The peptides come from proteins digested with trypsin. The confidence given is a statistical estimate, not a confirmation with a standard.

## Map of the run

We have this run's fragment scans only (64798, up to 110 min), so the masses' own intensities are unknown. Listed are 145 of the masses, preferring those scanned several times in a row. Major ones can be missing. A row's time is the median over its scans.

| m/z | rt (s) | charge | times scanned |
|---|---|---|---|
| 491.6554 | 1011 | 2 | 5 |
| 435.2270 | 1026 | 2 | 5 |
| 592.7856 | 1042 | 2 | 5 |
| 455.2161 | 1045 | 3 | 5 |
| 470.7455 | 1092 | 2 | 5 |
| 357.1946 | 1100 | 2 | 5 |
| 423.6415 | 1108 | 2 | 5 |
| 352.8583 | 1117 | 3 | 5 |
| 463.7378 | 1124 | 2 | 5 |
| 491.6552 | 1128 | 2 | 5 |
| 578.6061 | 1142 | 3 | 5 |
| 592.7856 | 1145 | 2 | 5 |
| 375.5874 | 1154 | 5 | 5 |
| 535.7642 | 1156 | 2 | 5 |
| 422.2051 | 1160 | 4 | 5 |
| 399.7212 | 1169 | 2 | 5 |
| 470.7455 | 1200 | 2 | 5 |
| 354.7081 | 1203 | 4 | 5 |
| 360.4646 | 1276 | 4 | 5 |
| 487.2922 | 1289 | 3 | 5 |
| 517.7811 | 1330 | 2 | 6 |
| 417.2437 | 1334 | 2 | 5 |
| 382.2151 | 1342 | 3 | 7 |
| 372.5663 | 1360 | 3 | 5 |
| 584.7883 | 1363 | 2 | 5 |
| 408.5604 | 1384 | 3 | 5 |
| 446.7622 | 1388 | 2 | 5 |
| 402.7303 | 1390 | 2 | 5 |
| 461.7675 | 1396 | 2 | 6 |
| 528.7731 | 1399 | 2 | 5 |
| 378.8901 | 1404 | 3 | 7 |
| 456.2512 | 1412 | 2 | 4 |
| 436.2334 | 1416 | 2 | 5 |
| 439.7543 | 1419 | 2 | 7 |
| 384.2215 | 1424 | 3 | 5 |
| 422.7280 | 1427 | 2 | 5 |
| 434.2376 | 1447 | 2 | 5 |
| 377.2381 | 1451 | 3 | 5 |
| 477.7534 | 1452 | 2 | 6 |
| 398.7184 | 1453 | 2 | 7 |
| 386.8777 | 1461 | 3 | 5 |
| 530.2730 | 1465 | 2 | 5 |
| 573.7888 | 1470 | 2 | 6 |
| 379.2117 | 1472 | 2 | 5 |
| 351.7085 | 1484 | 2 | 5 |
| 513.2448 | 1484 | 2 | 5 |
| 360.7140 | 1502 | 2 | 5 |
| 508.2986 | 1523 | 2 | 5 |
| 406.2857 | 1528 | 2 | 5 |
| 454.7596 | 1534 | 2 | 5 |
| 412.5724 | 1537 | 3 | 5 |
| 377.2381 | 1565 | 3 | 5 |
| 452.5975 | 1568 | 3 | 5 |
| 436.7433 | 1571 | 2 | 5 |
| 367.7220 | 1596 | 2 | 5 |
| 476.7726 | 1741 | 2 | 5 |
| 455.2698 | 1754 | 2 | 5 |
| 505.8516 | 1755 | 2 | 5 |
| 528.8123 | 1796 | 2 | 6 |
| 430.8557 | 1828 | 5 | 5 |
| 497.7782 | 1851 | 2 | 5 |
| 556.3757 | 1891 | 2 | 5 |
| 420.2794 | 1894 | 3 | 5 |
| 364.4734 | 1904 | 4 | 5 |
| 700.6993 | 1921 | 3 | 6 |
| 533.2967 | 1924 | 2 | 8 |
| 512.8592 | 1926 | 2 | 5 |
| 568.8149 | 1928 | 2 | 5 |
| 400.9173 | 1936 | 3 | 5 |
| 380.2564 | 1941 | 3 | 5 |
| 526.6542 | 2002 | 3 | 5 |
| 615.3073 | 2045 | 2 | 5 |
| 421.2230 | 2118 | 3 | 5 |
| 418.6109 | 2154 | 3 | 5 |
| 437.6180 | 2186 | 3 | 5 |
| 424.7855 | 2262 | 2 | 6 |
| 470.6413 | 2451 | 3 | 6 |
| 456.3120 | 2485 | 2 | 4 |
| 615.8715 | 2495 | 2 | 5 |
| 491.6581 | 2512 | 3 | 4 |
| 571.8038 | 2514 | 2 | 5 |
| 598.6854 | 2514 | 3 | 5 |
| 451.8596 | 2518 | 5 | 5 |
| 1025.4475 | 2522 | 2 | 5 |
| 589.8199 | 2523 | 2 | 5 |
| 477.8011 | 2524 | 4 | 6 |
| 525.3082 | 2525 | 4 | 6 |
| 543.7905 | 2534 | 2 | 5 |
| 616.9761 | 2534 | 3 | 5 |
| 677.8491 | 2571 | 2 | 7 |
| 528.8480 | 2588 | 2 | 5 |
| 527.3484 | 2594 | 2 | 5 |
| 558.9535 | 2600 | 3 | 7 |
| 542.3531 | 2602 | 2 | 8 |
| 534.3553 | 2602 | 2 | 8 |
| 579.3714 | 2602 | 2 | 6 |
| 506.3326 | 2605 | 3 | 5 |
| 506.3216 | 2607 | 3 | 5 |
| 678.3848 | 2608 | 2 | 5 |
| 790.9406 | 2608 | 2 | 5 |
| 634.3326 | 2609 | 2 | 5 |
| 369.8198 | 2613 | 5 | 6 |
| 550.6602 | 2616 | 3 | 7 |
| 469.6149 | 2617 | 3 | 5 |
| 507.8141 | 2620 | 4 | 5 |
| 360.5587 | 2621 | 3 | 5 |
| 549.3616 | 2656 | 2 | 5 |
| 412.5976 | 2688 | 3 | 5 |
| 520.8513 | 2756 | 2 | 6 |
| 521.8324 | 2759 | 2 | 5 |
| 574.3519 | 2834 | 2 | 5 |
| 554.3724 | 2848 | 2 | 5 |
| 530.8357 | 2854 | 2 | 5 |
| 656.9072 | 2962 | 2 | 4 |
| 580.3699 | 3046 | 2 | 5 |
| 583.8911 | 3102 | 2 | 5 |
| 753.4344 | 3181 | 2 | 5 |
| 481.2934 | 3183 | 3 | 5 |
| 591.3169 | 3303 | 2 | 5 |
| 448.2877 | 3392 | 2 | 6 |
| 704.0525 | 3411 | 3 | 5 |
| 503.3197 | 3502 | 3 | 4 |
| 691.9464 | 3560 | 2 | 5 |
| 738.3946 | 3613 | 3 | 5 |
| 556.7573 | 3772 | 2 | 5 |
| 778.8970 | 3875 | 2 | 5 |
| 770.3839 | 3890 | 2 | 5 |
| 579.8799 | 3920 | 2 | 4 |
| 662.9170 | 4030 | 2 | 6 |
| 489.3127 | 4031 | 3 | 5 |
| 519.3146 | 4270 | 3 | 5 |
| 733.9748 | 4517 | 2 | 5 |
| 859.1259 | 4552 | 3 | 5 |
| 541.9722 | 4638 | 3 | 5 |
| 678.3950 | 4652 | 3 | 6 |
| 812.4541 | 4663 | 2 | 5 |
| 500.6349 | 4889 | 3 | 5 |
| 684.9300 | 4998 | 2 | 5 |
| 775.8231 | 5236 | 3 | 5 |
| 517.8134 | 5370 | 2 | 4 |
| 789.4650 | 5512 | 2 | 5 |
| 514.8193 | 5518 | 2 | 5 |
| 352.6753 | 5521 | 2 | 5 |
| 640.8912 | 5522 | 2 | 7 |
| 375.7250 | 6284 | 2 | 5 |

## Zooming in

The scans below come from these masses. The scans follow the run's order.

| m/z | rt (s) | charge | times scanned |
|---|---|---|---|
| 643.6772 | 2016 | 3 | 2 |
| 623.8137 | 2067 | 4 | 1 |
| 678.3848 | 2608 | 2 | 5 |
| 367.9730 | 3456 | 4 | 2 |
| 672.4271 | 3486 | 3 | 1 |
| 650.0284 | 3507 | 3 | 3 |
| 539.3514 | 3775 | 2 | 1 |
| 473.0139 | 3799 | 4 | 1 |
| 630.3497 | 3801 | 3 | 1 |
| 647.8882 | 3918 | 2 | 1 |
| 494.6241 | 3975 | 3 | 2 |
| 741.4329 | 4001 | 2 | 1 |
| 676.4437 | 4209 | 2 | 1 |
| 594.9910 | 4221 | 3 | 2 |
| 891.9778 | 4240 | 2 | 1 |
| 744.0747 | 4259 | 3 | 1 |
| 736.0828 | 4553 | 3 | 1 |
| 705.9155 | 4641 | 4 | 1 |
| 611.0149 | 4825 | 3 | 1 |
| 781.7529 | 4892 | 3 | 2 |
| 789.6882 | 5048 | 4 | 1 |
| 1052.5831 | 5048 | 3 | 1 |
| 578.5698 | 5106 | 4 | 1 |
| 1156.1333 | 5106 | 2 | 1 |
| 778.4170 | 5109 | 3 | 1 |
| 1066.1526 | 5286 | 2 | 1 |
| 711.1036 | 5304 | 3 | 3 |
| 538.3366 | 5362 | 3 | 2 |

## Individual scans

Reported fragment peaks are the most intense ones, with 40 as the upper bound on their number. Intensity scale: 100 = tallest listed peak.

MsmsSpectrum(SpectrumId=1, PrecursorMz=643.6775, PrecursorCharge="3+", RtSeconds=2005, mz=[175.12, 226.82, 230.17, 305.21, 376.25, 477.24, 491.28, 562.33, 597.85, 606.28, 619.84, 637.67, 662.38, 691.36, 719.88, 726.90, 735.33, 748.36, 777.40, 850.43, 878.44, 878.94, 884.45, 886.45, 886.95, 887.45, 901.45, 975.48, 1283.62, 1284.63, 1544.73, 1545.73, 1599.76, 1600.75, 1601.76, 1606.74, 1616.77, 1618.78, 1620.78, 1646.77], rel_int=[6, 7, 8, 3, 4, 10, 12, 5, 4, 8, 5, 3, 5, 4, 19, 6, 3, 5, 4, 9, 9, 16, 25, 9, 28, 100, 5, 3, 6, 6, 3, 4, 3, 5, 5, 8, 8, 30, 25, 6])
Ion assignments: [(175.12, "y1 +R"), (477.24, "y4 +TSN"), (606.28, "y5 +E"), (735.33, "y6 +E"), (619.84, "y8++ +K(tmtpro)A"), (719.88, "y10++ +AE"), (376.25, "b1 +(tmtpro)-A"), (491.28, "b2 +D"), (691.36, "b4 +AE"), (562.33, "b5++ +K(tmtpro)"), (597.85, "b6++ +A"), (662.38, "b7++ +E"), (726.90, "b8++ +E"), (637.67, "parent-H2O+++"), (305.21, "intact tag")]
Top candidate: (tmtpro)-ADAEK(tmtpro)AEETSNR [very strong, 99%]

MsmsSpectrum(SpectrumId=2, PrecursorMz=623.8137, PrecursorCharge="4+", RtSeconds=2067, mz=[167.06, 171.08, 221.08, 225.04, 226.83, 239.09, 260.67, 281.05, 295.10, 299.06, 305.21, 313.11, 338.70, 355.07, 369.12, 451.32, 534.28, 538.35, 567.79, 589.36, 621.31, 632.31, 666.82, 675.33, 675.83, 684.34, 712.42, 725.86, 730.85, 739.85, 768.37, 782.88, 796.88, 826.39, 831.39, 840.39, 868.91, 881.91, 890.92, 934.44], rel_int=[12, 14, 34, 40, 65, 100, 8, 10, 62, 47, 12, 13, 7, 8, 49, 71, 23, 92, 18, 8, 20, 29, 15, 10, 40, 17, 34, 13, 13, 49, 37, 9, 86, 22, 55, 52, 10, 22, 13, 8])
Ion assignments: [(451.32, "y1 +K(tmtpro)"), (538.35, "y2 +S"), (712.42, "y4 +SS"), (534.28, "b2 +(tmtpro)-ND"), (621.31, "b3 +S"), (567.79, "b7++"), (632.31, "b8++ +E"), (675.83, "b9++ +S"), (739.85, "b10++ +Q"), (768.37, "b11++ +G"), (796.88, "b12++ +G"), (840.39, "b13++ +S"), (890.92, "b14++ +T"), (934.44, "b15++ +S"), (260.67, "y2-H2O++"), (666.82, "b9-H2O++"), (730.85, "b10-H2O++"), (831.39, "b13-H2O++"), (881.91, "b14-H2O++"), (305.21, "intact tag")]
Top candidate: (tmtpro)-NDSIERDESQGGSTSSSK(tmtpro) [very strong, 99%]

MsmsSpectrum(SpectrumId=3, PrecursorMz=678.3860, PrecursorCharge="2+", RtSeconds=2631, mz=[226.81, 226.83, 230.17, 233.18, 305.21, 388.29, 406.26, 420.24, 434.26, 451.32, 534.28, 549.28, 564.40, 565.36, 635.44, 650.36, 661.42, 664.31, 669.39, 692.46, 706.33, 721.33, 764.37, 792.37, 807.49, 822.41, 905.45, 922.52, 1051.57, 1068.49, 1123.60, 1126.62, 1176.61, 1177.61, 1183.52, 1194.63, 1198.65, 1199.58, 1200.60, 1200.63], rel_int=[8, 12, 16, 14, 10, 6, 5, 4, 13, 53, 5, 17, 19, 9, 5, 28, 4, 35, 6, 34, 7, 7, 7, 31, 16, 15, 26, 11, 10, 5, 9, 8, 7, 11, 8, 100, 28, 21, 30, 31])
Ion assignments: [(451.32, "y1 +K(tmtpro)"), (564.40, "y2 +L"), (635.44, "y3 +A"), (692.46, "y4 +G"), (807.49, "y5 +D"), (922.52, "y6 +D"), (434.26, "b1 +(tmtpro)-E"), (549.28, "b2 +D"), (664.31, "b3 +D"), (721.33, "b4 +G"), (792.37, "b5 +A"), (905.45, "b6 +L"), (406.26, "a1"), (764.37, "a5"), (669.39, "parent-H2O++"), (305.21, "intact tag")]
Top candidate: (tmtpro)-EDDGALK(tmtpro) [very strong, 99%]

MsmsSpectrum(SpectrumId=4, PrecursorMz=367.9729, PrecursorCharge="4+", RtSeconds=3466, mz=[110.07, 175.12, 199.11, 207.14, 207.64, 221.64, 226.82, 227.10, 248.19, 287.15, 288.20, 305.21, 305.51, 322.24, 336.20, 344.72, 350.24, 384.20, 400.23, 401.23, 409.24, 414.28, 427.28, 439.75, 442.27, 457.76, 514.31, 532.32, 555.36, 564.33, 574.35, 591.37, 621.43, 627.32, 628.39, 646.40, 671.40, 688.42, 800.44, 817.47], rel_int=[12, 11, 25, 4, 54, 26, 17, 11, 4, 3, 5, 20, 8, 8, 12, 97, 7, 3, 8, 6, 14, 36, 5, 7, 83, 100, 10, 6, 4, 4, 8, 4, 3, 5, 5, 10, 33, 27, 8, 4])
Ion assignments: [(175.12, "y1 +R"), (288.20, "y2 +I"), (591.37, "y4 +FR"), (688.42, "y5 +P"), (344.72, "y5++"), (817.47, "y6 +E"), (409.24, "y6++"), (457.76, "y7++ +P"), (305.51, "y7+++"), (514.31, "y8++ +L"), (442.27, "b1 +(tmtpro)-H"), (221.64, "b1++"), (555.36, "b2 +L"), (439.75, "b5++ +PEP"), (427.28, "y3-NH3"), (574.35, "y4-NH3"), (671.40, "y5-NH3"), (336.20, "y5-NH3++"), (800.44, "y6-NH3"), (400.23, "y6-H2O++"), (414.28, "a1"), (199.11, "int(PE-CO)"), (227.10, "int(PE)"), (401.23, "int(PFR)"), (627.32, "int(PEPFR)"), (110.07, "Imm-H"), (305.21, "intact tag")]
Top candidate: (tmtpro)-HLPEPFRIR [very strong, 99%]

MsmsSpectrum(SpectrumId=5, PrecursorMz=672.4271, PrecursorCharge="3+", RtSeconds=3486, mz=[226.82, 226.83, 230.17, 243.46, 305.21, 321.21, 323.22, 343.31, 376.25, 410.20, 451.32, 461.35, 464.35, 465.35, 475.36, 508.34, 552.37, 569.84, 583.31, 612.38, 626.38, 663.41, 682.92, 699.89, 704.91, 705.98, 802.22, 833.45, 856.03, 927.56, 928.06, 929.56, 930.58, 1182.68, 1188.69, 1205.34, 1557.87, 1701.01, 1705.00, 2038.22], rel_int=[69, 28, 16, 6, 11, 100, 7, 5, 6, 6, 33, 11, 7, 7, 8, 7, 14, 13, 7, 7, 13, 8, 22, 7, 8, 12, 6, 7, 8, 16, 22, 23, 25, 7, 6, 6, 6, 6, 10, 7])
Ion assignments: [(451.32, "y1 +K(tmtpro)"), (552.37, "y2 +T"), (705.98, "y7++"), (569.84, "b5++"), (626.38, "b6++ +L"), (682.92, "b7++ +I"), (305.21, "intact tag")]
Top candidate: (tmtpro)-GQDK(tmtpro)TLIVTK(tmtpro) [strong, 95%]

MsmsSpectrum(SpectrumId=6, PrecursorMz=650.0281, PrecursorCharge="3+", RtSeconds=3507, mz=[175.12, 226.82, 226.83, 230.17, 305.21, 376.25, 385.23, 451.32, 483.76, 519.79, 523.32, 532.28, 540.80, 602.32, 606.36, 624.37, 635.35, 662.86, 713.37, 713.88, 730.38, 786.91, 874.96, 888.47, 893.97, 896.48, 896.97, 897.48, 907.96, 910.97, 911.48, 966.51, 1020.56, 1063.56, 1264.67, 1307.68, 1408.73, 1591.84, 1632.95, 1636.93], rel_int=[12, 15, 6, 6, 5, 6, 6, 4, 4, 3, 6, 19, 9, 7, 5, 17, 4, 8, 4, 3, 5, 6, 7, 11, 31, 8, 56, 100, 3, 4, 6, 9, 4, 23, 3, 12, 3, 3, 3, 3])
Ion assignments: [(175.12, "y1 +R"), (602.32, "y6"), (730.38, "y7 +Q"), (540.80, "y10++ +PPR"), (662.86, "y12++ +PF"), (713.37, "y13++ +T"), (786.91, "y14++ +F"), (376.25, "b1 +(tmtpro)-A"), (523.32, "b2 +F"), (624.37, "b3 +T"), (966.51, "y9-NH3"), (483.76, "y9-NH3++"), (1063.56, "y10-NH3"), (532.28, "y10-NH3++"), (1307.68, "y12-NH3"), (1408.73, "y13-NH3"), (606.36, "b3-H2O"), (713.88, "b10-NH3++"), (305.21, "intact tag")]
Top candidate: (tmtpro)-AFTPFPPRQPTASAR [very strong, 99%]

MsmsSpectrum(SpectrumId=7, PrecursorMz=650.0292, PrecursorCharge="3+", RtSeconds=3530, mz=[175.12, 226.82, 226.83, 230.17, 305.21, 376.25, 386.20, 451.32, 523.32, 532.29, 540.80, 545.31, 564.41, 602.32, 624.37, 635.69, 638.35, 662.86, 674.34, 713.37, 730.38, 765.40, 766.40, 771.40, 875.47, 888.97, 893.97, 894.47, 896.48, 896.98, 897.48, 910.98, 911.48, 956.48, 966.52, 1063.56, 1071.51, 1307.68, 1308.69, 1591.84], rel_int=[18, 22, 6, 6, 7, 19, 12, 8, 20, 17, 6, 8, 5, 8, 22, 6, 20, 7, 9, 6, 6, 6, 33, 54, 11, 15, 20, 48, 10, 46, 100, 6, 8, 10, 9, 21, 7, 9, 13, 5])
Same precursor as scan 6 and at about the same time. The peaks in common include that scan's b1, b2, b3, y1, y6, y7, y10++ and y12++.
Ion assignments: [(175.12, "y1 +R"), (602.32, "y6"), (730.38, "y7 +Q"), (540.80, "y10++ +PPR"), (662.86, "y12++ +PF"), (376.25, "b1 +(tmtpro)-A"), (523.32, "b2 +F"), (624.37, "b3 +T"), (966.52, "y9-NH3"), (1063.56, "y10-NH3"), (532.29, "y10-NH3++"), (1307.68, "y12-NH3"), (305.21, "intact tag"), (1308.69, "y12-NH3 isotope")]
Top candidate: (tmtpro)-AFTPFPPRQPTASAR [very strong, 99%]

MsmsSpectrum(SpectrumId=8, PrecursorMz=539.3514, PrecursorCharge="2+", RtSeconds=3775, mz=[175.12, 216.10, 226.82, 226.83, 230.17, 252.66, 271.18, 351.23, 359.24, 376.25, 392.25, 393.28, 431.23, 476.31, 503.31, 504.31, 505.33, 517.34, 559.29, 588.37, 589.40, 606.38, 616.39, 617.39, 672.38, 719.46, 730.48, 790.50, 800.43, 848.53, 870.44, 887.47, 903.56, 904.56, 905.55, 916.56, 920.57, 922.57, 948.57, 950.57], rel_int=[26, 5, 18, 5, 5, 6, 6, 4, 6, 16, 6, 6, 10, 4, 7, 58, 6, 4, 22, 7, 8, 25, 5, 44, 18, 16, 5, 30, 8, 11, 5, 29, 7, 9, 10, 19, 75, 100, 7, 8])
Ion assignments: [(175.12, "y1 +R"), (359.24, "y3 +AI"), (392.25, "b1 +(tmtpro)-S"), (505.33, "b2 +L"), (606.38, "b3 +T"), (719.46, "b4 +I"), (790.50, "b5 +A"), (271.18, "y2-NH3"), (588.37, "b3-H2O")]
Top candidate: (tmtpro)-SLTIAIR [very strong, 98%]
Looks chimeric with: (tmtpro)-AQLLSQIQQQR, 3+, precursor 539.65. Ions: y3 431.23, b2 504.31, y4 559.29, b3 617.39, y5 672.38, b4 730.48, y6 800.43, y7 887.47

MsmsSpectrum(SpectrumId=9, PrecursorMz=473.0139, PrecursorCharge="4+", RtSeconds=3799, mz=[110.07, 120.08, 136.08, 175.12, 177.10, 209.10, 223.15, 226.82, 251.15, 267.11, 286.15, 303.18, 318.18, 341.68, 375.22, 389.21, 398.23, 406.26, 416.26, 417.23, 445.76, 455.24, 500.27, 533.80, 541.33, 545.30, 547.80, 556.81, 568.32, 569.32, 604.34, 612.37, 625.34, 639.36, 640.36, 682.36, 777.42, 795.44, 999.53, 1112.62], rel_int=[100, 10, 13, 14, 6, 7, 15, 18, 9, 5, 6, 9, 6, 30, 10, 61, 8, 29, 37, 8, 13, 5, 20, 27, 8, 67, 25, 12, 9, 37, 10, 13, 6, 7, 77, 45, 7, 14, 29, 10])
Ion assignments: [(175.12, "y1 +R"), (303.18, "y2 +Q"), (416.26, "y3 +L"), (545.30, "y4 +E"), (682.36, "y5 +H"), (341.68, "y5++"), (795.44, "y6 +L"), (398.23, "y6++"), (999.53, "y8 +GF"), (500.27, "y8++"), (1112.62, "y9 +I"), (556.81, "y9++"), (625.34, "y10++ +H"), (417.23, "y10+++"), (406.26, "b1 +(tmtpro)-T"), (569.32, "b2 +Y"), (640.36, "b3 +A"), (777.42, "b4 +H"), (389.21, "b4++"), (445.76, "b5++ +I"), (547.80, "b7++ +GF"), (604.34, "b8++ +L"), (286.15, "y2-NH3"), (541.33, "a2"), (612.37, "a3"), (209.10, "int(AH)"), (223.15, "int(HI-CO)"), (251.15, "int(HI)"), (267.11, "int(HE)"), (318.18, "int(IGF)"), (455.24, "int(HIGF)"), (110.07, "Imm-H"), (120.08, "Imm-F"), (136.08, "Imm-Y")]
Top candidate: (tmtpro)-TYAHIGFLHELQR [very strong, 99%]

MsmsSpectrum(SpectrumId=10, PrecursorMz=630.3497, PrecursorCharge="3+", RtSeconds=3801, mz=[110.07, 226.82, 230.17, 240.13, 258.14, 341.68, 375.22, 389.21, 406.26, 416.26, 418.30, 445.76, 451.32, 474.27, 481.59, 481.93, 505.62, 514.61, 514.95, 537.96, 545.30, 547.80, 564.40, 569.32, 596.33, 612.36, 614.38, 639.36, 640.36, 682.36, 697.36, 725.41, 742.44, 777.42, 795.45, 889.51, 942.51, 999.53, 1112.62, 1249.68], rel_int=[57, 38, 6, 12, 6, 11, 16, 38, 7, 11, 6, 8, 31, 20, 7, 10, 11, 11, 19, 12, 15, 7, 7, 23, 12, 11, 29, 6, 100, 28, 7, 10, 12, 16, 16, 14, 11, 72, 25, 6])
The same neutral mass as scan 9, at another charge and at about the same time. Shared peaks include that scan's b7++, y3, y4, y5, y5++, y6, y8 and y9.
Ion assignments: [(416.26, "y3 +LQR"), (545.30, "y4 +E"), (682.36, "y5 +H"), (341.68, "y5++"), (795.45, "y6 +L"), (942.51, "y7 +F"), (999.53, "y8 +G"), (1112.62, "y9 +I"), (1249.68, "y10 +H"), (406.26, "b1 +(tmtpro)-T"), (569.32, "b2 +Y"), (640.36, "b3 +A"), (777.42, "b4 +H"), (389.21, "b4++"), (445.76, "b5++ +I"), (474.27, "b6++ +G"), (547.80, "b7++ +F"), (612.36, "a3"), (110.07, "Imm-H")]
Top candidate: (tmtpro)-TYAHIGFLHELQR [very strong, 99%]

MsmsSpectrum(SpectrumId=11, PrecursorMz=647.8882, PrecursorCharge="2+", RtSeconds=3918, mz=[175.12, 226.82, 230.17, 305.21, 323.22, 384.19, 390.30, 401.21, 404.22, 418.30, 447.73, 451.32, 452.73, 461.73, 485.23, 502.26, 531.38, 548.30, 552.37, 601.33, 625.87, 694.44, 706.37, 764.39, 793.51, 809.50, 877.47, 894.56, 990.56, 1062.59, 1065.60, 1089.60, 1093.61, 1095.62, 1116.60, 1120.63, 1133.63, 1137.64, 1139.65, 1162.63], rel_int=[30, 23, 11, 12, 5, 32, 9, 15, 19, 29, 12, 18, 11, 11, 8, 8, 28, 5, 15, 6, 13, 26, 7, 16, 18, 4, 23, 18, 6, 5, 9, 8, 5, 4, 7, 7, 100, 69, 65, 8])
Ion assignments: [(175.12, "y1 +R"), (401.21, "y3 +PE"), (502.26, "y4 +T"), (601.33, "y5 +V"), (764.39, "y6 +Y"), (877.47, "y7 +I"), (418.30, "b1 +(tmtpro)-L"), (531.38, "b2 +I"), (694.44, "b3 +Y"), (793.51, "b4 +V"), (894.56, "b5 +T"), (384.19, "y3-NH3"), (485.23, "y4-NH3"), (390.30, "a1"), (305.21, "intact tag")]
Top candidate: (tmtpro)-LIYVTPER [strong, 85%]; or (tmtpro)-LLYVTPER [very weak, 15%]

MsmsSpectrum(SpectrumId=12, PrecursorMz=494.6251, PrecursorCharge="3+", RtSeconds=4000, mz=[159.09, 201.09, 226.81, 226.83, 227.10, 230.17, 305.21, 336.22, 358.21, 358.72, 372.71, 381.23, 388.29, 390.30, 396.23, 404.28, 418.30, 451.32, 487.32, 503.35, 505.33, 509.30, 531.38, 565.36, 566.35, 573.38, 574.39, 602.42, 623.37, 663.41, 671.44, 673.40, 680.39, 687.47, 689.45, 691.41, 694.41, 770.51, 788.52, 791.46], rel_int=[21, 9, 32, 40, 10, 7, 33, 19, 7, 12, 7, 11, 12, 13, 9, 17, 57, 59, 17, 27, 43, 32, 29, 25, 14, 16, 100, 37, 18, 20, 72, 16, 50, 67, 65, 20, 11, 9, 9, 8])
Ion assignments: [(451.32, "y1 +K(tmtpro)"), (565.36, "y2 +N"), (694.41, "y3 +E"), (791.46, "y4 +P"), (396.23, "y4++"), (418.30, "b1 +(tmtpro)-L"), (505.33, "b2 +S"), (691.41, "b3 +W"), (487.32, "b2-H2O"), (673.40, "b3-H2O"), (390.30, "a1"), (663.41, "a3"), (159.09, "Imm-W"), (305.21, "intact tag")]
Top candidate: (tmtpro)-LSWPENK(tmtpro) [very strong, 99%]

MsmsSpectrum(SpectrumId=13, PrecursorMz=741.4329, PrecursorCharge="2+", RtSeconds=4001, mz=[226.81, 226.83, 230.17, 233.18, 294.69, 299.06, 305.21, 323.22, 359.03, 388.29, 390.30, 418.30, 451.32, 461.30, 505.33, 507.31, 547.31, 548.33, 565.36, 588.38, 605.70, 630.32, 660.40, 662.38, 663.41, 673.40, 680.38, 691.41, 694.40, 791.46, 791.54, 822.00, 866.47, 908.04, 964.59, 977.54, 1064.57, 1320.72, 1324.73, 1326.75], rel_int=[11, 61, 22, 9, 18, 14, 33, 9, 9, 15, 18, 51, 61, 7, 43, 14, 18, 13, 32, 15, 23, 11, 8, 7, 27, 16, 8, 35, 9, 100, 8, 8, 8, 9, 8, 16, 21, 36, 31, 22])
The same neutral mass as scan 12, at another charge and at about the same time. Recurring here: scan 12's b1, b2, b3, y1, y2, y3 and y4.
Ion assignments: [(451.32, "y1 +K(tmtpro)"), (565.36, "y2 +N"), (694.40, "y3 +E"), (791.46, "y4 +P"), (977.54, "y5 +W"), (1064.57, "y6 +S"), (418.30, "b1 +(tmtpro)-L"), (505.33, "b2 +S"), (691.41, "b3 +W"), (548.33, "y2-NH3"), (673.40, "b3-H2O"), (390.30, "a1"), (663.41, "a3"), (305.21, "intact tag")]
Top candidate: (tmtpro)-LSWPENK(tmtpro) [very strong, 99%]

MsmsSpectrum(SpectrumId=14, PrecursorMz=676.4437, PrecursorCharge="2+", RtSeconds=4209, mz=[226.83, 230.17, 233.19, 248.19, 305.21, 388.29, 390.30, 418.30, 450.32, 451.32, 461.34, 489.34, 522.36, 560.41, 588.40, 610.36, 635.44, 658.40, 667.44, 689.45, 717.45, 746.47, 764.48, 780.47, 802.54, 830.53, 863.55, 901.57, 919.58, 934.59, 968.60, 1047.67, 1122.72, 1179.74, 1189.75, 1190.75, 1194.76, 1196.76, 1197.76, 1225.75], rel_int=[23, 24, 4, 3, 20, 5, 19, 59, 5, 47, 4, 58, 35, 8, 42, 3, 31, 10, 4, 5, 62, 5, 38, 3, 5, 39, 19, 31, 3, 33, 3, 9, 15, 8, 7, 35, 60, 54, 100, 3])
Ion assignments: [(451.32, "y1 +K(tmtpro)"), (522.36, "y2 +A"), (635.44, "y3 +L"), (764.48, "y4 +E"), (863.55, "y5 +V"), (934.59, "y6 +A"), (418.30, "b1 +(tmtpro)-L"), (489.34, "b2 +A"), (588.40, "b3 +V"), (717.45, "b4 +E"), (830.53, "b5 +L"), (901.57, "b6 +A"), (746.47, "y4-H2O"), (390.30, "a1"), (461.34, "a2"), (560.41, "a3"), (689.45, "a4"), (802.54, "a5"), (667.44, "parent-H2O++"), (305.21, "intact tag")]
Top candidate: (tmtpro)-LAVELAK(tmtpro) [very strong, 99%]

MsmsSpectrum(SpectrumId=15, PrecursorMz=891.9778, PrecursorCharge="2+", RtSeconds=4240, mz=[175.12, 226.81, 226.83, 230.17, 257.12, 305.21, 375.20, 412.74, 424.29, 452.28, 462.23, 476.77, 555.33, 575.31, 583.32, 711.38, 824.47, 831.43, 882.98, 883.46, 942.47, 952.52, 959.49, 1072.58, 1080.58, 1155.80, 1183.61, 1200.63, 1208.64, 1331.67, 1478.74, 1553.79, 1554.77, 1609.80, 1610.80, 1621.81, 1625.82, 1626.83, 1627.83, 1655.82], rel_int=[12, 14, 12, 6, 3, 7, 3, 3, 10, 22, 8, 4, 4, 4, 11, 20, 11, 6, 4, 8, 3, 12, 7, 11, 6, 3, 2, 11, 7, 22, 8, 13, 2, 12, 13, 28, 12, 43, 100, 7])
Ion assignments: [(175.12, "y1 +R"), (375.20, "y3 +AE"), (462.23, "y4 +S"), (575.31, "y5 +I"), (831.43, "y7 +QQ"), (959.49, "y8 +Q"), (1072.58, "y9 +L"), (1200.63, "y10 +Q"), (1331.67, "y11 +M"), (452.28, "b1 +(tmtpro)-F"), (583.32, "b2 +M"), (711.38, "b3 +Q"), (824.47, "b4 +L"), (952.52, "b5 +Q"), (1080.58, "b6 +Q"), (1208.64, "b7 +Q"), (942.47, "y8-NH3"), (1183.61, "y10-NH3"), (424.29, "a1"), (555.33, "a2"), (882.98, "parent-H2O++"), (883.46, "parent-NH3++"), (257.12, "int(QQ)"), (305.21, "intact tag")]
Top candidate: (tmtpro)-FMQLQQQISAER [very strong, 99%]

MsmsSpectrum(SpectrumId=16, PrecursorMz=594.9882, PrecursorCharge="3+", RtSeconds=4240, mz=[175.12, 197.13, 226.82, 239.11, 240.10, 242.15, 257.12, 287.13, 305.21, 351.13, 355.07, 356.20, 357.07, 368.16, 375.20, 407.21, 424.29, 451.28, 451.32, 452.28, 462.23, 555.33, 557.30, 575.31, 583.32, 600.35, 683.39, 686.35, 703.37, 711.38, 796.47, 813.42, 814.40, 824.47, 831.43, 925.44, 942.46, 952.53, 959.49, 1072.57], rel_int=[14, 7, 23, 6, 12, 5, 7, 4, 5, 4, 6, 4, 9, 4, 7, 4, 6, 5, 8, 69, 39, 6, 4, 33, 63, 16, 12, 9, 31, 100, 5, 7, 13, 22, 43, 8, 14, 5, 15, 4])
The same neutral mass as scan 15, at another charge and at about the same time. Recurring here: that scan's b5, y1, y3, y4, y5, y7, y8 and y9.
Ion assignments: [(175.12, "y1 +R"), (375.20, "y3 +AE"), (462.23, "y4 +S"), (575.31, "y5 +I"), (703.37, "y6 +Q"), (831.43, "y7 +Q"), (959.49, "y8 +Q"), (1072.57, "y9 +L"), (452.28, "b1 +(tmtpro)-F"), (583.32, "b2 +M"), (711.38, "b3 +Q"), (824.47, "b4 +L"), (952.53, "b5 +Q"), (287.13, "y2-NH3"), (557.30, "y5-H2O"), (686.35, "y6-NH3"), (813.42, "y7-H2O"), (814.40, "y7-NH3"), (407.21, "y7-H2O++"), (942.46, "y8-NH3"), (424.29, "a1"), (555.33, "a2"), (683.39, "a3"), (796.47, "a4"), (242.15, "int(QL)"), (257.12, "int(QQ)"), (305.21, "intact tag")]
Top candidate: (tmtpro)-FMQLQQQISAER [very strong, 99%]

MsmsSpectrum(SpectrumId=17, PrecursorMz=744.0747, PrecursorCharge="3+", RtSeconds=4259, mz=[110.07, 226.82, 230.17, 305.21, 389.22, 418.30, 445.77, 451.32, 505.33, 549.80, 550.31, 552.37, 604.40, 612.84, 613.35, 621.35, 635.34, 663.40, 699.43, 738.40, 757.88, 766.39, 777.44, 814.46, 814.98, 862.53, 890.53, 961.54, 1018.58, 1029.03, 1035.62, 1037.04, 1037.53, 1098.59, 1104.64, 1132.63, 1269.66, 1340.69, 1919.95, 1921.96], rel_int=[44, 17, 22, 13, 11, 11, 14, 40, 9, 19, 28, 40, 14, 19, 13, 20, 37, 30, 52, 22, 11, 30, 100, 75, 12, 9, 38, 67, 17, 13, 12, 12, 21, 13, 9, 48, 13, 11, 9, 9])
Ion assignments: [(451.32, "y1 +K(tmtpro)"), (552.37, "y2 +T"), (699.43, "y3 +F"), (814.46, "y4 +D"), (961.54, "y5 +F"), (1098.59, "y6 +H"), (549.80, "y6++"), (1269.66, "y8 +GN"), (1340.69, "y9 +A"), (550.31, "b3 +(tmtpro)-SGT"), (663.40, "b4 +L"), (777.44, "b5 +N"), (890.53, "b6 +I"), (1018.58, "b8 +AG"), (1132.63, "b9 +N"), (635.34, "b10++ +H"), (766.39, "b12++ +FD"), (757.88, "b12-NH3++"), (862.53, "a6"), (1104.64, "a9"), (738.40, "parent-NH3+++"), (110.07, "Imm-H"), (305.21, "intact tag")]
Top candidate: (tmtpro)-SGTLNIAGNHFDFTK(tmtpro) [very strong, 99%]

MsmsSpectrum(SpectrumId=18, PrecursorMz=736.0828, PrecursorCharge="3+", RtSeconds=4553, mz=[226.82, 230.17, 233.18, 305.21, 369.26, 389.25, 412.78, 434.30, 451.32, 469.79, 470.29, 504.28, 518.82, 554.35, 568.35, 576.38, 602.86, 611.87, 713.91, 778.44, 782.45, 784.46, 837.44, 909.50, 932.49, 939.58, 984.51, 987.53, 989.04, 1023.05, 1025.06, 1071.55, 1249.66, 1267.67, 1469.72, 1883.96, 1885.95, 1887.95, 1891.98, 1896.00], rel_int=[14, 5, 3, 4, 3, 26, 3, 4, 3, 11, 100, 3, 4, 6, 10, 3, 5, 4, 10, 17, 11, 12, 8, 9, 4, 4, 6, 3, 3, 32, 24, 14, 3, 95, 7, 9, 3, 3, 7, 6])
Ion assignments: [(389.25, "y3 +LTR"), (504.28, "y4 +D"), (837.44, "y7 +GYL"), (984.51, "y8 +F"), (1071.55, "y9 +S"), (1267.67, "y11 +PV"), (1469.72, "y13 +SD"), (369.26, "b1++ +(tmtpro)-K(tmtpro)"), (412.78, "b2++ +S"), (939.58, "b3 +D"), (470.29, "b3++"), (518.82, "b4++ +P"), (568.35, "b5++ +V"), (611.87, "b6++ +S"), (713.91, "b8++ +FG"), (909.50, "b11++ +YLD"), (1249.66, "y11-H2O"), (602.86, "b6-H2O++"), (305.21, "intact tag")]
Top candidate: (tmtpro)-K(tmtpro)SDPVSFGYLDLTR [very strong, 99%]

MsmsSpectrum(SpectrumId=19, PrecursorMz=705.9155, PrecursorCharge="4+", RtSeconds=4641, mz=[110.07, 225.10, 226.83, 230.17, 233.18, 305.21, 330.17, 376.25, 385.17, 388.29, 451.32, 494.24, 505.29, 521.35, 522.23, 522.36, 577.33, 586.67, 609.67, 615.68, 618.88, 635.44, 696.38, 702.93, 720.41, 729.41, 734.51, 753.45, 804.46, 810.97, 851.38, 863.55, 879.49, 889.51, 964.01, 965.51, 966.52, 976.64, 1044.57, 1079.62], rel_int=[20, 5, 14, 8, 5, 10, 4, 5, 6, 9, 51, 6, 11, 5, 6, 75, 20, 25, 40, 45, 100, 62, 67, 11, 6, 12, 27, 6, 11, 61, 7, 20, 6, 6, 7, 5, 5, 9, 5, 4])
Ion assignments: [(451.32, "y1 +K(tmtpro)"), (522.36, "y2 +A"), (635.44, "y3 +L"), (734.51, "y4 +V"), (863.55, "y5 +E"), (976.64, "y6 +L"), (376.25, "b1 +(tmtpro)-A"), (505.29, "b2 +E"), (804.46, "b4 +WL"), (618.88, "b5++ +K(tmtpro)"), (702.93, "b7++ +PA"), (753.45, "b8++ +T"), (810.97, "b9++ +D"), (879.49, "b10++ +H"), (586.67, "b10+++"), (615.68, "b11+++ +S"), (696.38, "b13+++ +LE"), (729.41, "b14+++ +V"), (225.10, "int(HS)"), (330.17, "int(SLE)"), (385.17, "int(PATD)"), (522.23, "int(PATDH)"), (110.07, "Imm-H"), (305.21, "intact tag")]
Top candidate: (tmtpro)-AEWLK(tmtpro)PATDHSLEVLAK(tmtpro) [very strong, 99%]

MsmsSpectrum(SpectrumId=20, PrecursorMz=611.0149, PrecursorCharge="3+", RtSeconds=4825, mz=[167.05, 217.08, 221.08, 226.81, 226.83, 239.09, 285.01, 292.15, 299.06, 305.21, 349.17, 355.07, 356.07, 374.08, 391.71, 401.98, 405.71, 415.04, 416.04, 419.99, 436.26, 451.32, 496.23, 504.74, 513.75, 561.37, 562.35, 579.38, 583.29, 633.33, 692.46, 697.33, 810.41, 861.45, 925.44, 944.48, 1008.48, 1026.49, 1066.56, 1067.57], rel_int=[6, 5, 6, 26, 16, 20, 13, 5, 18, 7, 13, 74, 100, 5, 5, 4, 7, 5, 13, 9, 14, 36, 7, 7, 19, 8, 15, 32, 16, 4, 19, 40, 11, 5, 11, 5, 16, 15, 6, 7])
Ion assignments: [(451.32, "y1 +K(tmtpro)"), (579.38, "y2 +Q"), (692.46, "y3 +L"), (436.26, "b1 +(tmtpro)-M"), (583.29, "b2 +M(ox)"), (697.33, "b3 +N"), (810.41, "b4 +L"), (925.44, "b5 +D"), (1026.49, "b6 +T"), (561.37, "y2-H2O"), (562.35, "y2-NH3"), (633.33, "b3-CH4SO"), (1008.48, "b6-H2O"), (305.21, "intact tag")]
Top candidate: (tmtpro)-MM(ox)NLDTLLQK(tmtpro) [strong, 95%]

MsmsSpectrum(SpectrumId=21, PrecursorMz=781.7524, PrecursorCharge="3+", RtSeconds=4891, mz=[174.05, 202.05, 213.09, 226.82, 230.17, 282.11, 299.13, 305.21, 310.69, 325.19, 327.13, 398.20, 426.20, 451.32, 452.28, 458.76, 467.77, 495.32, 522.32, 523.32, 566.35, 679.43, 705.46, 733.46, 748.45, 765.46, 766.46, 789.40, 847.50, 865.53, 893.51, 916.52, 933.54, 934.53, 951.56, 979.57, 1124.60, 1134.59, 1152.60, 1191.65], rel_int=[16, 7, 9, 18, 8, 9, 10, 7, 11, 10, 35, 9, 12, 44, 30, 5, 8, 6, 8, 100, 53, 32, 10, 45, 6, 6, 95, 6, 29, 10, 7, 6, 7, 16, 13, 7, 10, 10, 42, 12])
Ion assignments: [(451.32, "y1 +K(tmtpro)"), (566.35, "y2 +D"), (679.43, "y3 +L"), (766.46, "y4 +S"), (865.53, "y5 +V"), (979.57, "y6 +N"), (1191.65, "y8 +PD"), (452.28, "b1 +(tmtpro)-F"), (523.32, "b2 +A"), (733.46, "b4 +PL"), (847.50, "b5 +N"), (934.53, "b6 +S"), (1152.60, "b7 +W(diox)"), (748.45, "y4-H2O"), (916.52, "b6-H2O"), (1134.59, "b7-H2O"), (495.32, "a2"), (705.46, "a4"), (1124.60, "a7"), (213.09, "int(PD)"), (325.19, "int(PLN)"), (327.13, "int(PDN)"), (426.20, "int(PDNV)"), (305.21, "intact tag")]
Top candidate: (tmtpro)-FAPLNSW(diox)PDNVSLDK(tmtpro) [strong, 90%]

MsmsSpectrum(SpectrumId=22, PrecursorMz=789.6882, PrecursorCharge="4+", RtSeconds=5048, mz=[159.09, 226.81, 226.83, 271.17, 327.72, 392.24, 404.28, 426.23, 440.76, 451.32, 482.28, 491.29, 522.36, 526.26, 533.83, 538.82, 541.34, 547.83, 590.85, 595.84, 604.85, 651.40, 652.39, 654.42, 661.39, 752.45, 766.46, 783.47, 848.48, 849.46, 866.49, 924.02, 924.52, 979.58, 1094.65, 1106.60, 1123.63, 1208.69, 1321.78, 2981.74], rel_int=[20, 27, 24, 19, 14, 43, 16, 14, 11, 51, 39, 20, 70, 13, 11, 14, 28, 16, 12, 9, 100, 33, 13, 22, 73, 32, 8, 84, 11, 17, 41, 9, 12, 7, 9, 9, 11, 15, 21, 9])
Ion assignments: [(451.32, "y1 +K(tmtpro)"), (522.36, "y2 +A"), (651.40, "y3 +E"), (752.45, "y4 +T"), (866.49, "y5 +N"), (979.58, "y6 +I"), (1123.63, "y8 +GS"), (404.28, "b1 +(tmtpro)-V"), (541.34, "b2 +H"), (271.17, "b2++"), (654.42, "b3 +L"), (327.72, "b3++"), (783.47, "b4 +E"), (392.24, "b4++"), (440.76, "b5++ +P"), (491.29, "b6++ +T"), (1094.65, "b7 +I"), (547.83, "b7++"), (1208.69, "b8 +N"), (604.85, "b8++"), (1321.78, "b9 +L"), (661.39, "b9++"), (766.46, "b11++ +PL"), (924.02, "b14++ +SNN"), (848.48, "y5-H2O"), (849.46, "y5-NH3"), (1106.60, "y8-NH3"), (482.28, "b6-H2O++"), (538.82, "b7-H2O++"), (595.84, "b8-H2O++"), (426.23, "int(PTIN)"), (526.26, "int(PLSNN)"), (159.09, "Imm-W"), (924.52, "b14++ isotope")]
Top candidate: (tmtpro)-VHLEPTINLPLSNNWGSINTEAK(tmtpro) [very strong, 99%]

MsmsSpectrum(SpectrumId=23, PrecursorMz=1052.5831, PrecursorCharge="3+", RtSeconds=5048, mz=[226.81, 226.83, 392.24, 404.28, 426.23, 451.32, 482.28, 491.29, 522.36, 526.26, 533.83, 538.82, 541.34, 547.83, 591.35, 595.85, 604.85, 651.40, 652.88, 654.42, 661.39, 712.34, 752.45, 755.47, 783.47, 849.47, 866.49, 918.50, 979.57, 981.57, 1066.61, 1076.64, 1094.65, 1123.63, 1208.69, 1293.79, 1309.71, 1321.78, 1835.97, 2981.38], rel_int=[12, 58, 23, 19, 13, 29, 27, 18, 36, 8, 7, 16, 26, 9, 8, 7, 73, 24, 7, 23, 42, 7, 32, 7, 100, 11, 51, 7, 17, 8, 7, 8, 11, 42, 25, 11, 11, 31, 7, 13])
Same neutral mass as scan 22, at another charge and at about the same time. The peaks in common include that scan's b9++, y1, y2, y3, y4, y5, y6 and y8.
Ion assignments: [(451.32, "y1 +K(tmtpro)"), (522.36, "y2 +A"), (651.40, "y3 +E"), (752.45, "y4 +T"), (866.49, "y5 +N"), (979.57, "y6 +I"), (1066.61, "y7 +S"), (1123.63, "y8 +G"), (1309.71, "y9 +W"), (404.28, "b1 +(tmtpro)-V"), (541.34, "b2 +H"), (654.42, "b3 +L"), (783.47, "b4 +E"), (392.24, "b4++"), (981.57, "b6 +PT"), (491.29, "b6++"), (1094.65, "b7 +I"), (547.83, "b7++"), (1208.69, "b8 +N"), (604.85, "b8++"), (1321.78, "b9 +L"), (661.39, "b9++"), (849.47, "y5-NH3"), (482.28, "b6-H2O++"), (1076.64, "b7-H2O"), (538.82, "b7-H2O++"), (595.85, "b8-H2O++"), (652.88, "b9-NH3++"), (755.47, "a4"), (1293.79, "a9"), (426.23, "int(PTIN)"), (526.26, "int(PLSNN)"), (712.34, "int(PLSNNW)")]
Top candidate: (tmtpro)-VHLEPTINLPLSNNWGSINTEAK(tmtpro) [very strong, 99%]

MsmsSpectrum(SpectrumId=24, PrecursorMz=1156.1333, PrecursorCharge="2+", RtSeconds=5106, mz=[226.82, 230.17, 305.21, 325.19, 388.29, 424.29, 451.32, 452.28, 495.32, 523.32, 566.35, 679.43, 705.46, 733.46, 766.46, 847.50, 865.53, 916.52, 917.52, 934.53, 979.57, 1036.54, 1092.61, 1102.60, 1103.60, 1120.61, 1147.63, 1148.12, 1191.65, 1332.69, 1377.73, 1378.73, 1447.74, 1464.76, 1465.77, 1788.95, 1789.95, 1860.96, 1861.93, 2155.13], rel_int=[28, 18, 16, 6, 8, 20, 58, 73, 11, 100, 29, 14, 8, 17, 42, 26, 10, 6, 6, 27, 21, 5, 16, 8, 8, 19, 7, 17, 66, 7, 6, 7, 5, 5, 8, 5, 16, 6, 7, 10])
Compared with scan 21, the neutral mass is about 31.98 Da lighter. Recurring here: that scan's b6, y1, y2, y3, y4, y5, y6 and y8. Shifted by that mass: scan 21's b7 to 1120.61.
Ion assignments: [(451.32, "y1 +K(tmtpro)"), (566.35, "y2 +D"), (679.43, "y3 +L"), (766.46, "y4 +S"), (865.53, "y5 +V"), (979.57, "y6 +N"), (1191.65, "y8 +PD"), (1377.73, "y9 +W"), (1464.76, "y10 +S"), (1788.95, "y13 +PLN"), (452.28, "b1 +(tmtpro)-F"), (523.32, "b2 +A"), (733.46, "b4 +PL"), (847.50, "b5 +N"), (934.53, "b6 +S"), (1120.61, "b7 +W"), (1332.69, "b9 +PD"), (1447.74, "y10-NH3"), (916.52, "b6-H2O"), (1102.60, "b7-H2O"), (424.29, "a1"), (495.32, "a2"), (705.46, "a4"), (1092.61, "a7"), (325.19, "int(PLN)"), (305.21, "intact tag"), (917.52, "b6-H2O isotope"), (1103.60, "b7-H2O isotope"), (1378.73, "y9 isotope"), (1465.77, "y10 isotope")]
Top candidate: (tmtpro)-FAPLNSWPDNVSLDK(tmtpro) [very strong, 99%]

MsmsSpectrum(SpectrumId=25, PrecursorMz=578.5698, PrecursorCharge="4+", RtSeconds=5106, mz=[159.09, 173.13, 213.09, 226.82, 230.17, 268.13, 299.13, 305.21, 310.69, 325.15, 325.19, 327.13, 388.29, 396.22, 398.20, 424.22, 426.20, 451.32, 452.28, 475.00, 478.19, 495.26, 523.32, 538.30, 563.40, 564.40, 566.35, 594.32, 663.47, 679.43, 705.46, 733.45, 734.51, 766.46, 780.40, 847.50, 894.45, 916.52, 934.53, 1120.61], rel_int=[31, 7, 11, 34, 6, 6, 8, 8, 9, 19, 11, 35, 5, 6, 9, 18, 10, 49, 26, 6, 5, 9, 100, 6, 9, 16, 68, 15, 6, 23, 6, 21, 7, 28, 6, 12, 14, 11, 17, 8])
Same neutral mass as scan 24, in a different charge state and at about the same time. Recurring here: that scan's b4, b5, b6, b7, y1, y2, y3 and y4.
Ion assignments: [(451.32, "y1 +K(tmtpro)"), (566.35, "y2 +D"), (679.43, "y3 +L"), (766.46, "y4 +S"), (452.28, "b1 +(tmtpro)-F"), (523.32, "b2 +A"), (733.45, "b4 +PL"), (847.50, "b5 +N"), (934.53, "b6 +S"), (1120.61, "b7 +W"), (916.52, "b6-H2O"), (705.46, "a4"), (213.09, "int(PD)"), (325.19, "int(PLN)"), (327.13, "int(PDN)"), (396.22, "int(APLN)"), (426.20, "int(PDNV)"), (159.09, "Imm-W"), (305.21, "intact tag")]
Top candidate: (tmtpro)-FAPLNSWPDNVSLDK(tmtpro) [very strong, 99%]

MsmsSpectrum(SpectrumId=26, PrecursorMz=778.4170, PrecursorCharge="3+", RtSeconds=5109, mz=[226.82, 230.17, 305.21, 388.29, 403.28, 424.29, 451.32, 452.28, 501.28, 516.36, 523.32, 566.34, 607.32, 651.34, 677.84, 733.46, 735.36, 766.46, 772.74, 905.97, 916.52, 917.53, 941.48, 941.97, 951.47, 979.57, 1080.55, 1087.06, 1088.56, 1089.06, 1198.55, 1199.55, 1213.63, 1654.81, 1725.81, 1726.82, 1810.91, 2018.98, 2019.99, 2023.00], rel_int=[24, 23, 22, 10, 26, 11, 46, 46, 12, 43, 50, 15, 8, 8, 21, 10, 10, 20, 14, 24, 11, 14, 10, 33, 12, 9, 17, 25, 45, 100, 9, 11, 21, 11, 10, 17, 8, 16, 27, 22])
Compared with scan 24, the neutral mass is about 21.98 Da heavier. Shared peaks include that scan's b1, b2, b4, y1, y2, y4 and y6. Moved by the same mass: that scan's y8 to 1213.63, y13 to 1810.91.
Ion assignments: [(451.32, "y1 +K(tmtpro)"), (566.34, "y2 +D"), (766.46, "y4 +SL"), (979.57, "y6 +NV"), (1213.63, "y8 +PD(na)"), (607.32, "y8++"), (1810.91, "y13"), (905.97, "y13++"), (941.48, "y14++ +A"), (452.28, "b1 +(tmtpro)-F"), (523.32, "b2 +A"), (733.46, "b4 +PL"), (1654.81, "b12"), (735.36, "y10-NH3++"), (916.52, "b6-H2O"), (424.29, "a1"), (772.74, "parent-NH3+++"), (305.21, "intact tag")]
Top candidate: (tmtpro)-FAPLNSWPDNVSLDK(tmtpro) plus a sodium ion in place of a proton (+21.982 Da), site not determined [strong, 90%]

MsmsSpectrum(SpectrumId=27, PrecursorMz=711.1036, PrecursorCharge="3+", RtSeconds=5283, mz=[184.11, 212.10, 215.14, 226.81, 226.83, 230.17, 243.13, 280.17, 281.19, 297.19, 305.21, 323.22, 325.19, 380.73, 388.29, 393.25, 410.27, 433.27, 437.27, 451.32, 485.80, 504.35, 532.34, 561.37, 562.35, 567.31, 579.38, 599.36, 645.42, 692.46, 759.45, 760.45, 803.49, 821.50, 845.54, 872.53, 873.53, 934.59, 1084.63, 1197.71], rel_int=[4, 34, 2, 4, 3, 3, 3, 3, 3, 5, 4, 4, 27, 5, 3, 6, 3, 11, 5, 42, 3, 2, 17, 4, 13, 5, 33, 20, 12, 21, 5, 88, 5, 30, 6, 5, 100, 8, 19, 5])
Ion assignments: [(451.32, "y1 +K(tmtpro)"), (579.38, "y2 +Q"), (692.46, "y3 +L"), (821.50, "y4 +E"), (934.59, "y5 +I"), (433.27, "b1 +(tmtpro)-Q"), (532.34, "b2 +V"), (645.42, "b3 +I"), (760.45, "b4 +D"), (873.53, "b5 +I"), (1084.63, "b7 +PN"), (1197.71, "b8 +L"), (561.37, "y2-H2O"), (562.35, "y2-NH3"), (803.49, "y4-H2O"), (504.35, "a2"), (845.54, "a5"), (184.11, "int(PN-CO)"), (212.10, "int(PN)"), (215.14, "int(IE-CO)"), (243.13, "int(IE)"), (325.19, "int(IPN)"), (567.31, "int(PNLIE)"), (305.21, "intact tag")]
Top candidate: (tmtpro)-QVIDIPNLIELQK(tmtpro) [very strong, 99%]

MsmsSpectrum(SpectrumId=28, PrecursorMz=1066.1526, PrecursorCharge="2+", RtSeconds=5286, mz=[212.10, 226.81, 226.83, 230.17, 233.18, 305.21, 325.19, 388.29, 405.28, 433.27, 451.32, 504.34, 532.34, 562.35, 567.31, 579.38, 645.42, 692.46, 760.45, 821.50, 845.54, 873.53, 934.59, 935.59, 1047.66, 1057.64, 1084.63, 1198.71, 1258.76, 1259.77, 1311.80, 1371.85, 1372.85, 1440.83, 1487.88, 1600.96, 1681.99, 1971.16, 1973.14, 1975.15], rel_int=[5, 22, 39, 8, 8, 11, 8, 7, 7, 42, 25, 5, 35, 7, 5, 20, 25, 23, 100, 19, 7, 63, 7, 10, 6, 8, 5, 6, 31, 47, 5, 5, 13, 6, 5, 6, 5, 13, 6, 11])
Same neutral mass as scan 27, in a different charge state and at about the same time. Recurring here: scan 27's b4, b5, b7, y1, y2, y3, y4 and y5.
Ion assignments: [(451.32, "y1 +K(tmtpro)"), (579.38, "y2 +Q"), (692.46, "y3 +L"), (821.50, "y4 +E"), (934.59, "y5 +I"), (1047.66, "y6 +L"), (1258.76, "y8 +PN"), (1371.85, "y9 +I"), (433.27, "b1 +(tmtpro)-Q"), (532.34, "b2 +V"), (645.42, "b3 +I"), (760.45, "b4 +D"), (873.53, "b5 +I"), (1084.63, "b7 +PN"), (562.35, "y2-NH3"), (1681.99, "y12-NH3"), (405.28, "a1"), (504.34, "a2"), (845.54, "a5"), (1057.64, "parent-NH3++"), (212.10, "int(PN)"), (325.19, "int(IPN)"), (567.31, "int(PNLIE)"), (305.21, "intact tag"), (1259.77, "y8 isotope")]
Top candidate: (tmtpro)-QVIDIPNLIELQK(tmtpro) [very strong, 99%]

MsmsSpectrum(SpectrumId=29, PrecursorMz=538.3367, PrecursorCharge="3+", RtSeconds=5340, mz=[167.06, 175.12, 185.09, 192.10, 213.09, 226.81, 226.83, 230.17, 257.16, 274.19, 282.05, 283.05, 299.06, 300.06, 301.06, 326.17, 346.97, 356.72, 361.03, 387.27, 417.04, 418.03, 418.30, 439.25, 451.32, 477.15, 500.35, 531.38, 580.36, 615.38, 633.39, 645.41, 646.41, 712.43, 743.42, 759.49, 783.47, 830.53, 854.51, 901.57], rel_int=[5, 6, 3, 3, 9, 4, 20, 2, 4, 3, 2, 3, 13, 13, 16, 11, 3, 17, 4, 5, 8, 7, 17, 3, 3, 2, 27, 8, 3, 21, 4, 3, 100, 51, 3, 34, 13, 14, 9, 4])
Ion assignments: [(175.12, "y1 +R"), (274.19, "y2 +V"), (387.27, "y3 +I"), (500.35, "y4 +I"), (615.38, "y5 +D"), (712.43, "y6 +P"), (356.72, "y6++"), (783.47, "y7 +A"), (854.51, "y8 +A"), (418.30, "b1 +(tmtpro)-L"), (531.38, "b2 +L"), (646.41, "b3 +D"), (759.49, "b4 +L"), (830.53, "b5 +A"), (901.57, "b6 +A"), (257.16, "y2-NH3"), (185.09, "int(PD-CO)"), (213.09, "int(PD)"), (326.17, "int(PDI)"), (439.25, "int(PDII)")]
Top candidate: (tmtpro)-LLDLAAPDIIVR [very strong, 99%]

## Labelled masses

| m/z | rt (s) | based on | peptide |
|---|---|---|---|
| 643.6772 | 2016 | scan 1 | (tmtpro)-ADAEK(tmtpro)AEETSNR |
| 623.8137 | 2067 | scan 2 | (tmtpro)-NDSIERDESQGGSTSSSK(tmtpro) |
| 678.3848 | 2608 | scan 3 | (tmtpro)-EDDGALK(tmtpro) |
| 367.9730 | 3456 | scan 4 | (tmtpro)-HLPEPFRIR |
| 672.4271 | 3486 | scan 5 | (tmtpro)-GQDK(tmtpro)TLIVTK(tmtpro) |
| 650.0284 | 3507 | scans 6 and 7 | (tmtpro)-AFTPFPPRQPTASAR |
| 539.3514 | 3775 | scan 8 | (tmtpro)-SLTIAIR |
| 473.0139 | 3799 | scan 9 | (tmtpro)-TYAHIGFLHELQR |
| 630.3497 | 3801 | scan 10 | (tmtpro)-TYAHIGFLHELQR |
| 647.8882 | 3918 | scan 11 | (tmtpro)-LIYVTPER |
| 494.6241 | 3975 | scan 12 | (tmtpro)-LSWPENK(tmtpro) |
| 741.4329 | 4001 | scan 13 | (tmtpro)-LSWPENK(tmtpro) |
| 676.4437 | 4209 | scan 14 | (tmtpro)-LAVELAK(tmtpro) |
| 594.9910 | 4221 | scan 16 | (tmtpro)-FMQLQQQISAER |
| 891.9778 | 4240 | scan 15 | (tmtpro)-FMQLQQQISAER |
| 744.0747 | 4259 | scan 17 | (tmtpro)-SGTLNIAGNHFDFTK(tmtpro) |
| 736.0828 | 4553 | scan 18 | (tmtpro)-K(tmtpro)SDPVSFGYLDLTR |
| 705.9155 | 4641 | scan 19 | (tmtpro)-AEWLK(tmtpro)PATDHSLEVLAK(tmtpro) |
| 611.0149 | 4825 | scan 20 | (tmtpro)-MM(ox)NLDTLLQK(tmtpro) |
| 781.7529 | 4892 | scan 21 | (tmtpro)-FAPLNSW(diox)PDNVSLDK(tmtpro) |
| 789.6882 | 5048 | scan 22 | (tmtpro)-VHLEPTINLPLSNNWGSINTEAK(tmtpro) |
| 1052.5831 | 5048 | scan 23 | (tmtpro)-VHLEPTINLPLSNNWGSINTEAK(tmtpro) |
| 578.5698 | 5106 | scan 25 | (tmtpro)-FAPLNSWPDNVSLDK(tmtpro) |
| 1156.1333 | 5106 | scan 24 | (tmtpro)-FAPLNSWPDNVSLDK(tmtpro) |
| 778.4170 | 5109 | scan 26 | (tmtpro)-FAPLNSWPDNVSLDK(tmtpro) + a sodium ion in place of a proton (+21.982 Da) (site open) |
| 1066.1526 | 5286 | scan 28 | (tmtpro)-QVIDIPNLIELQK(tmtpro) |
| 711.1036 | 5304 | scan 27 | (tmtpro)-QVIDIPNLIELQK(tmtpro) |
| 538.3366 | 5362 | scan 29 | (tmtpro)-LLDLAAPDIIVR |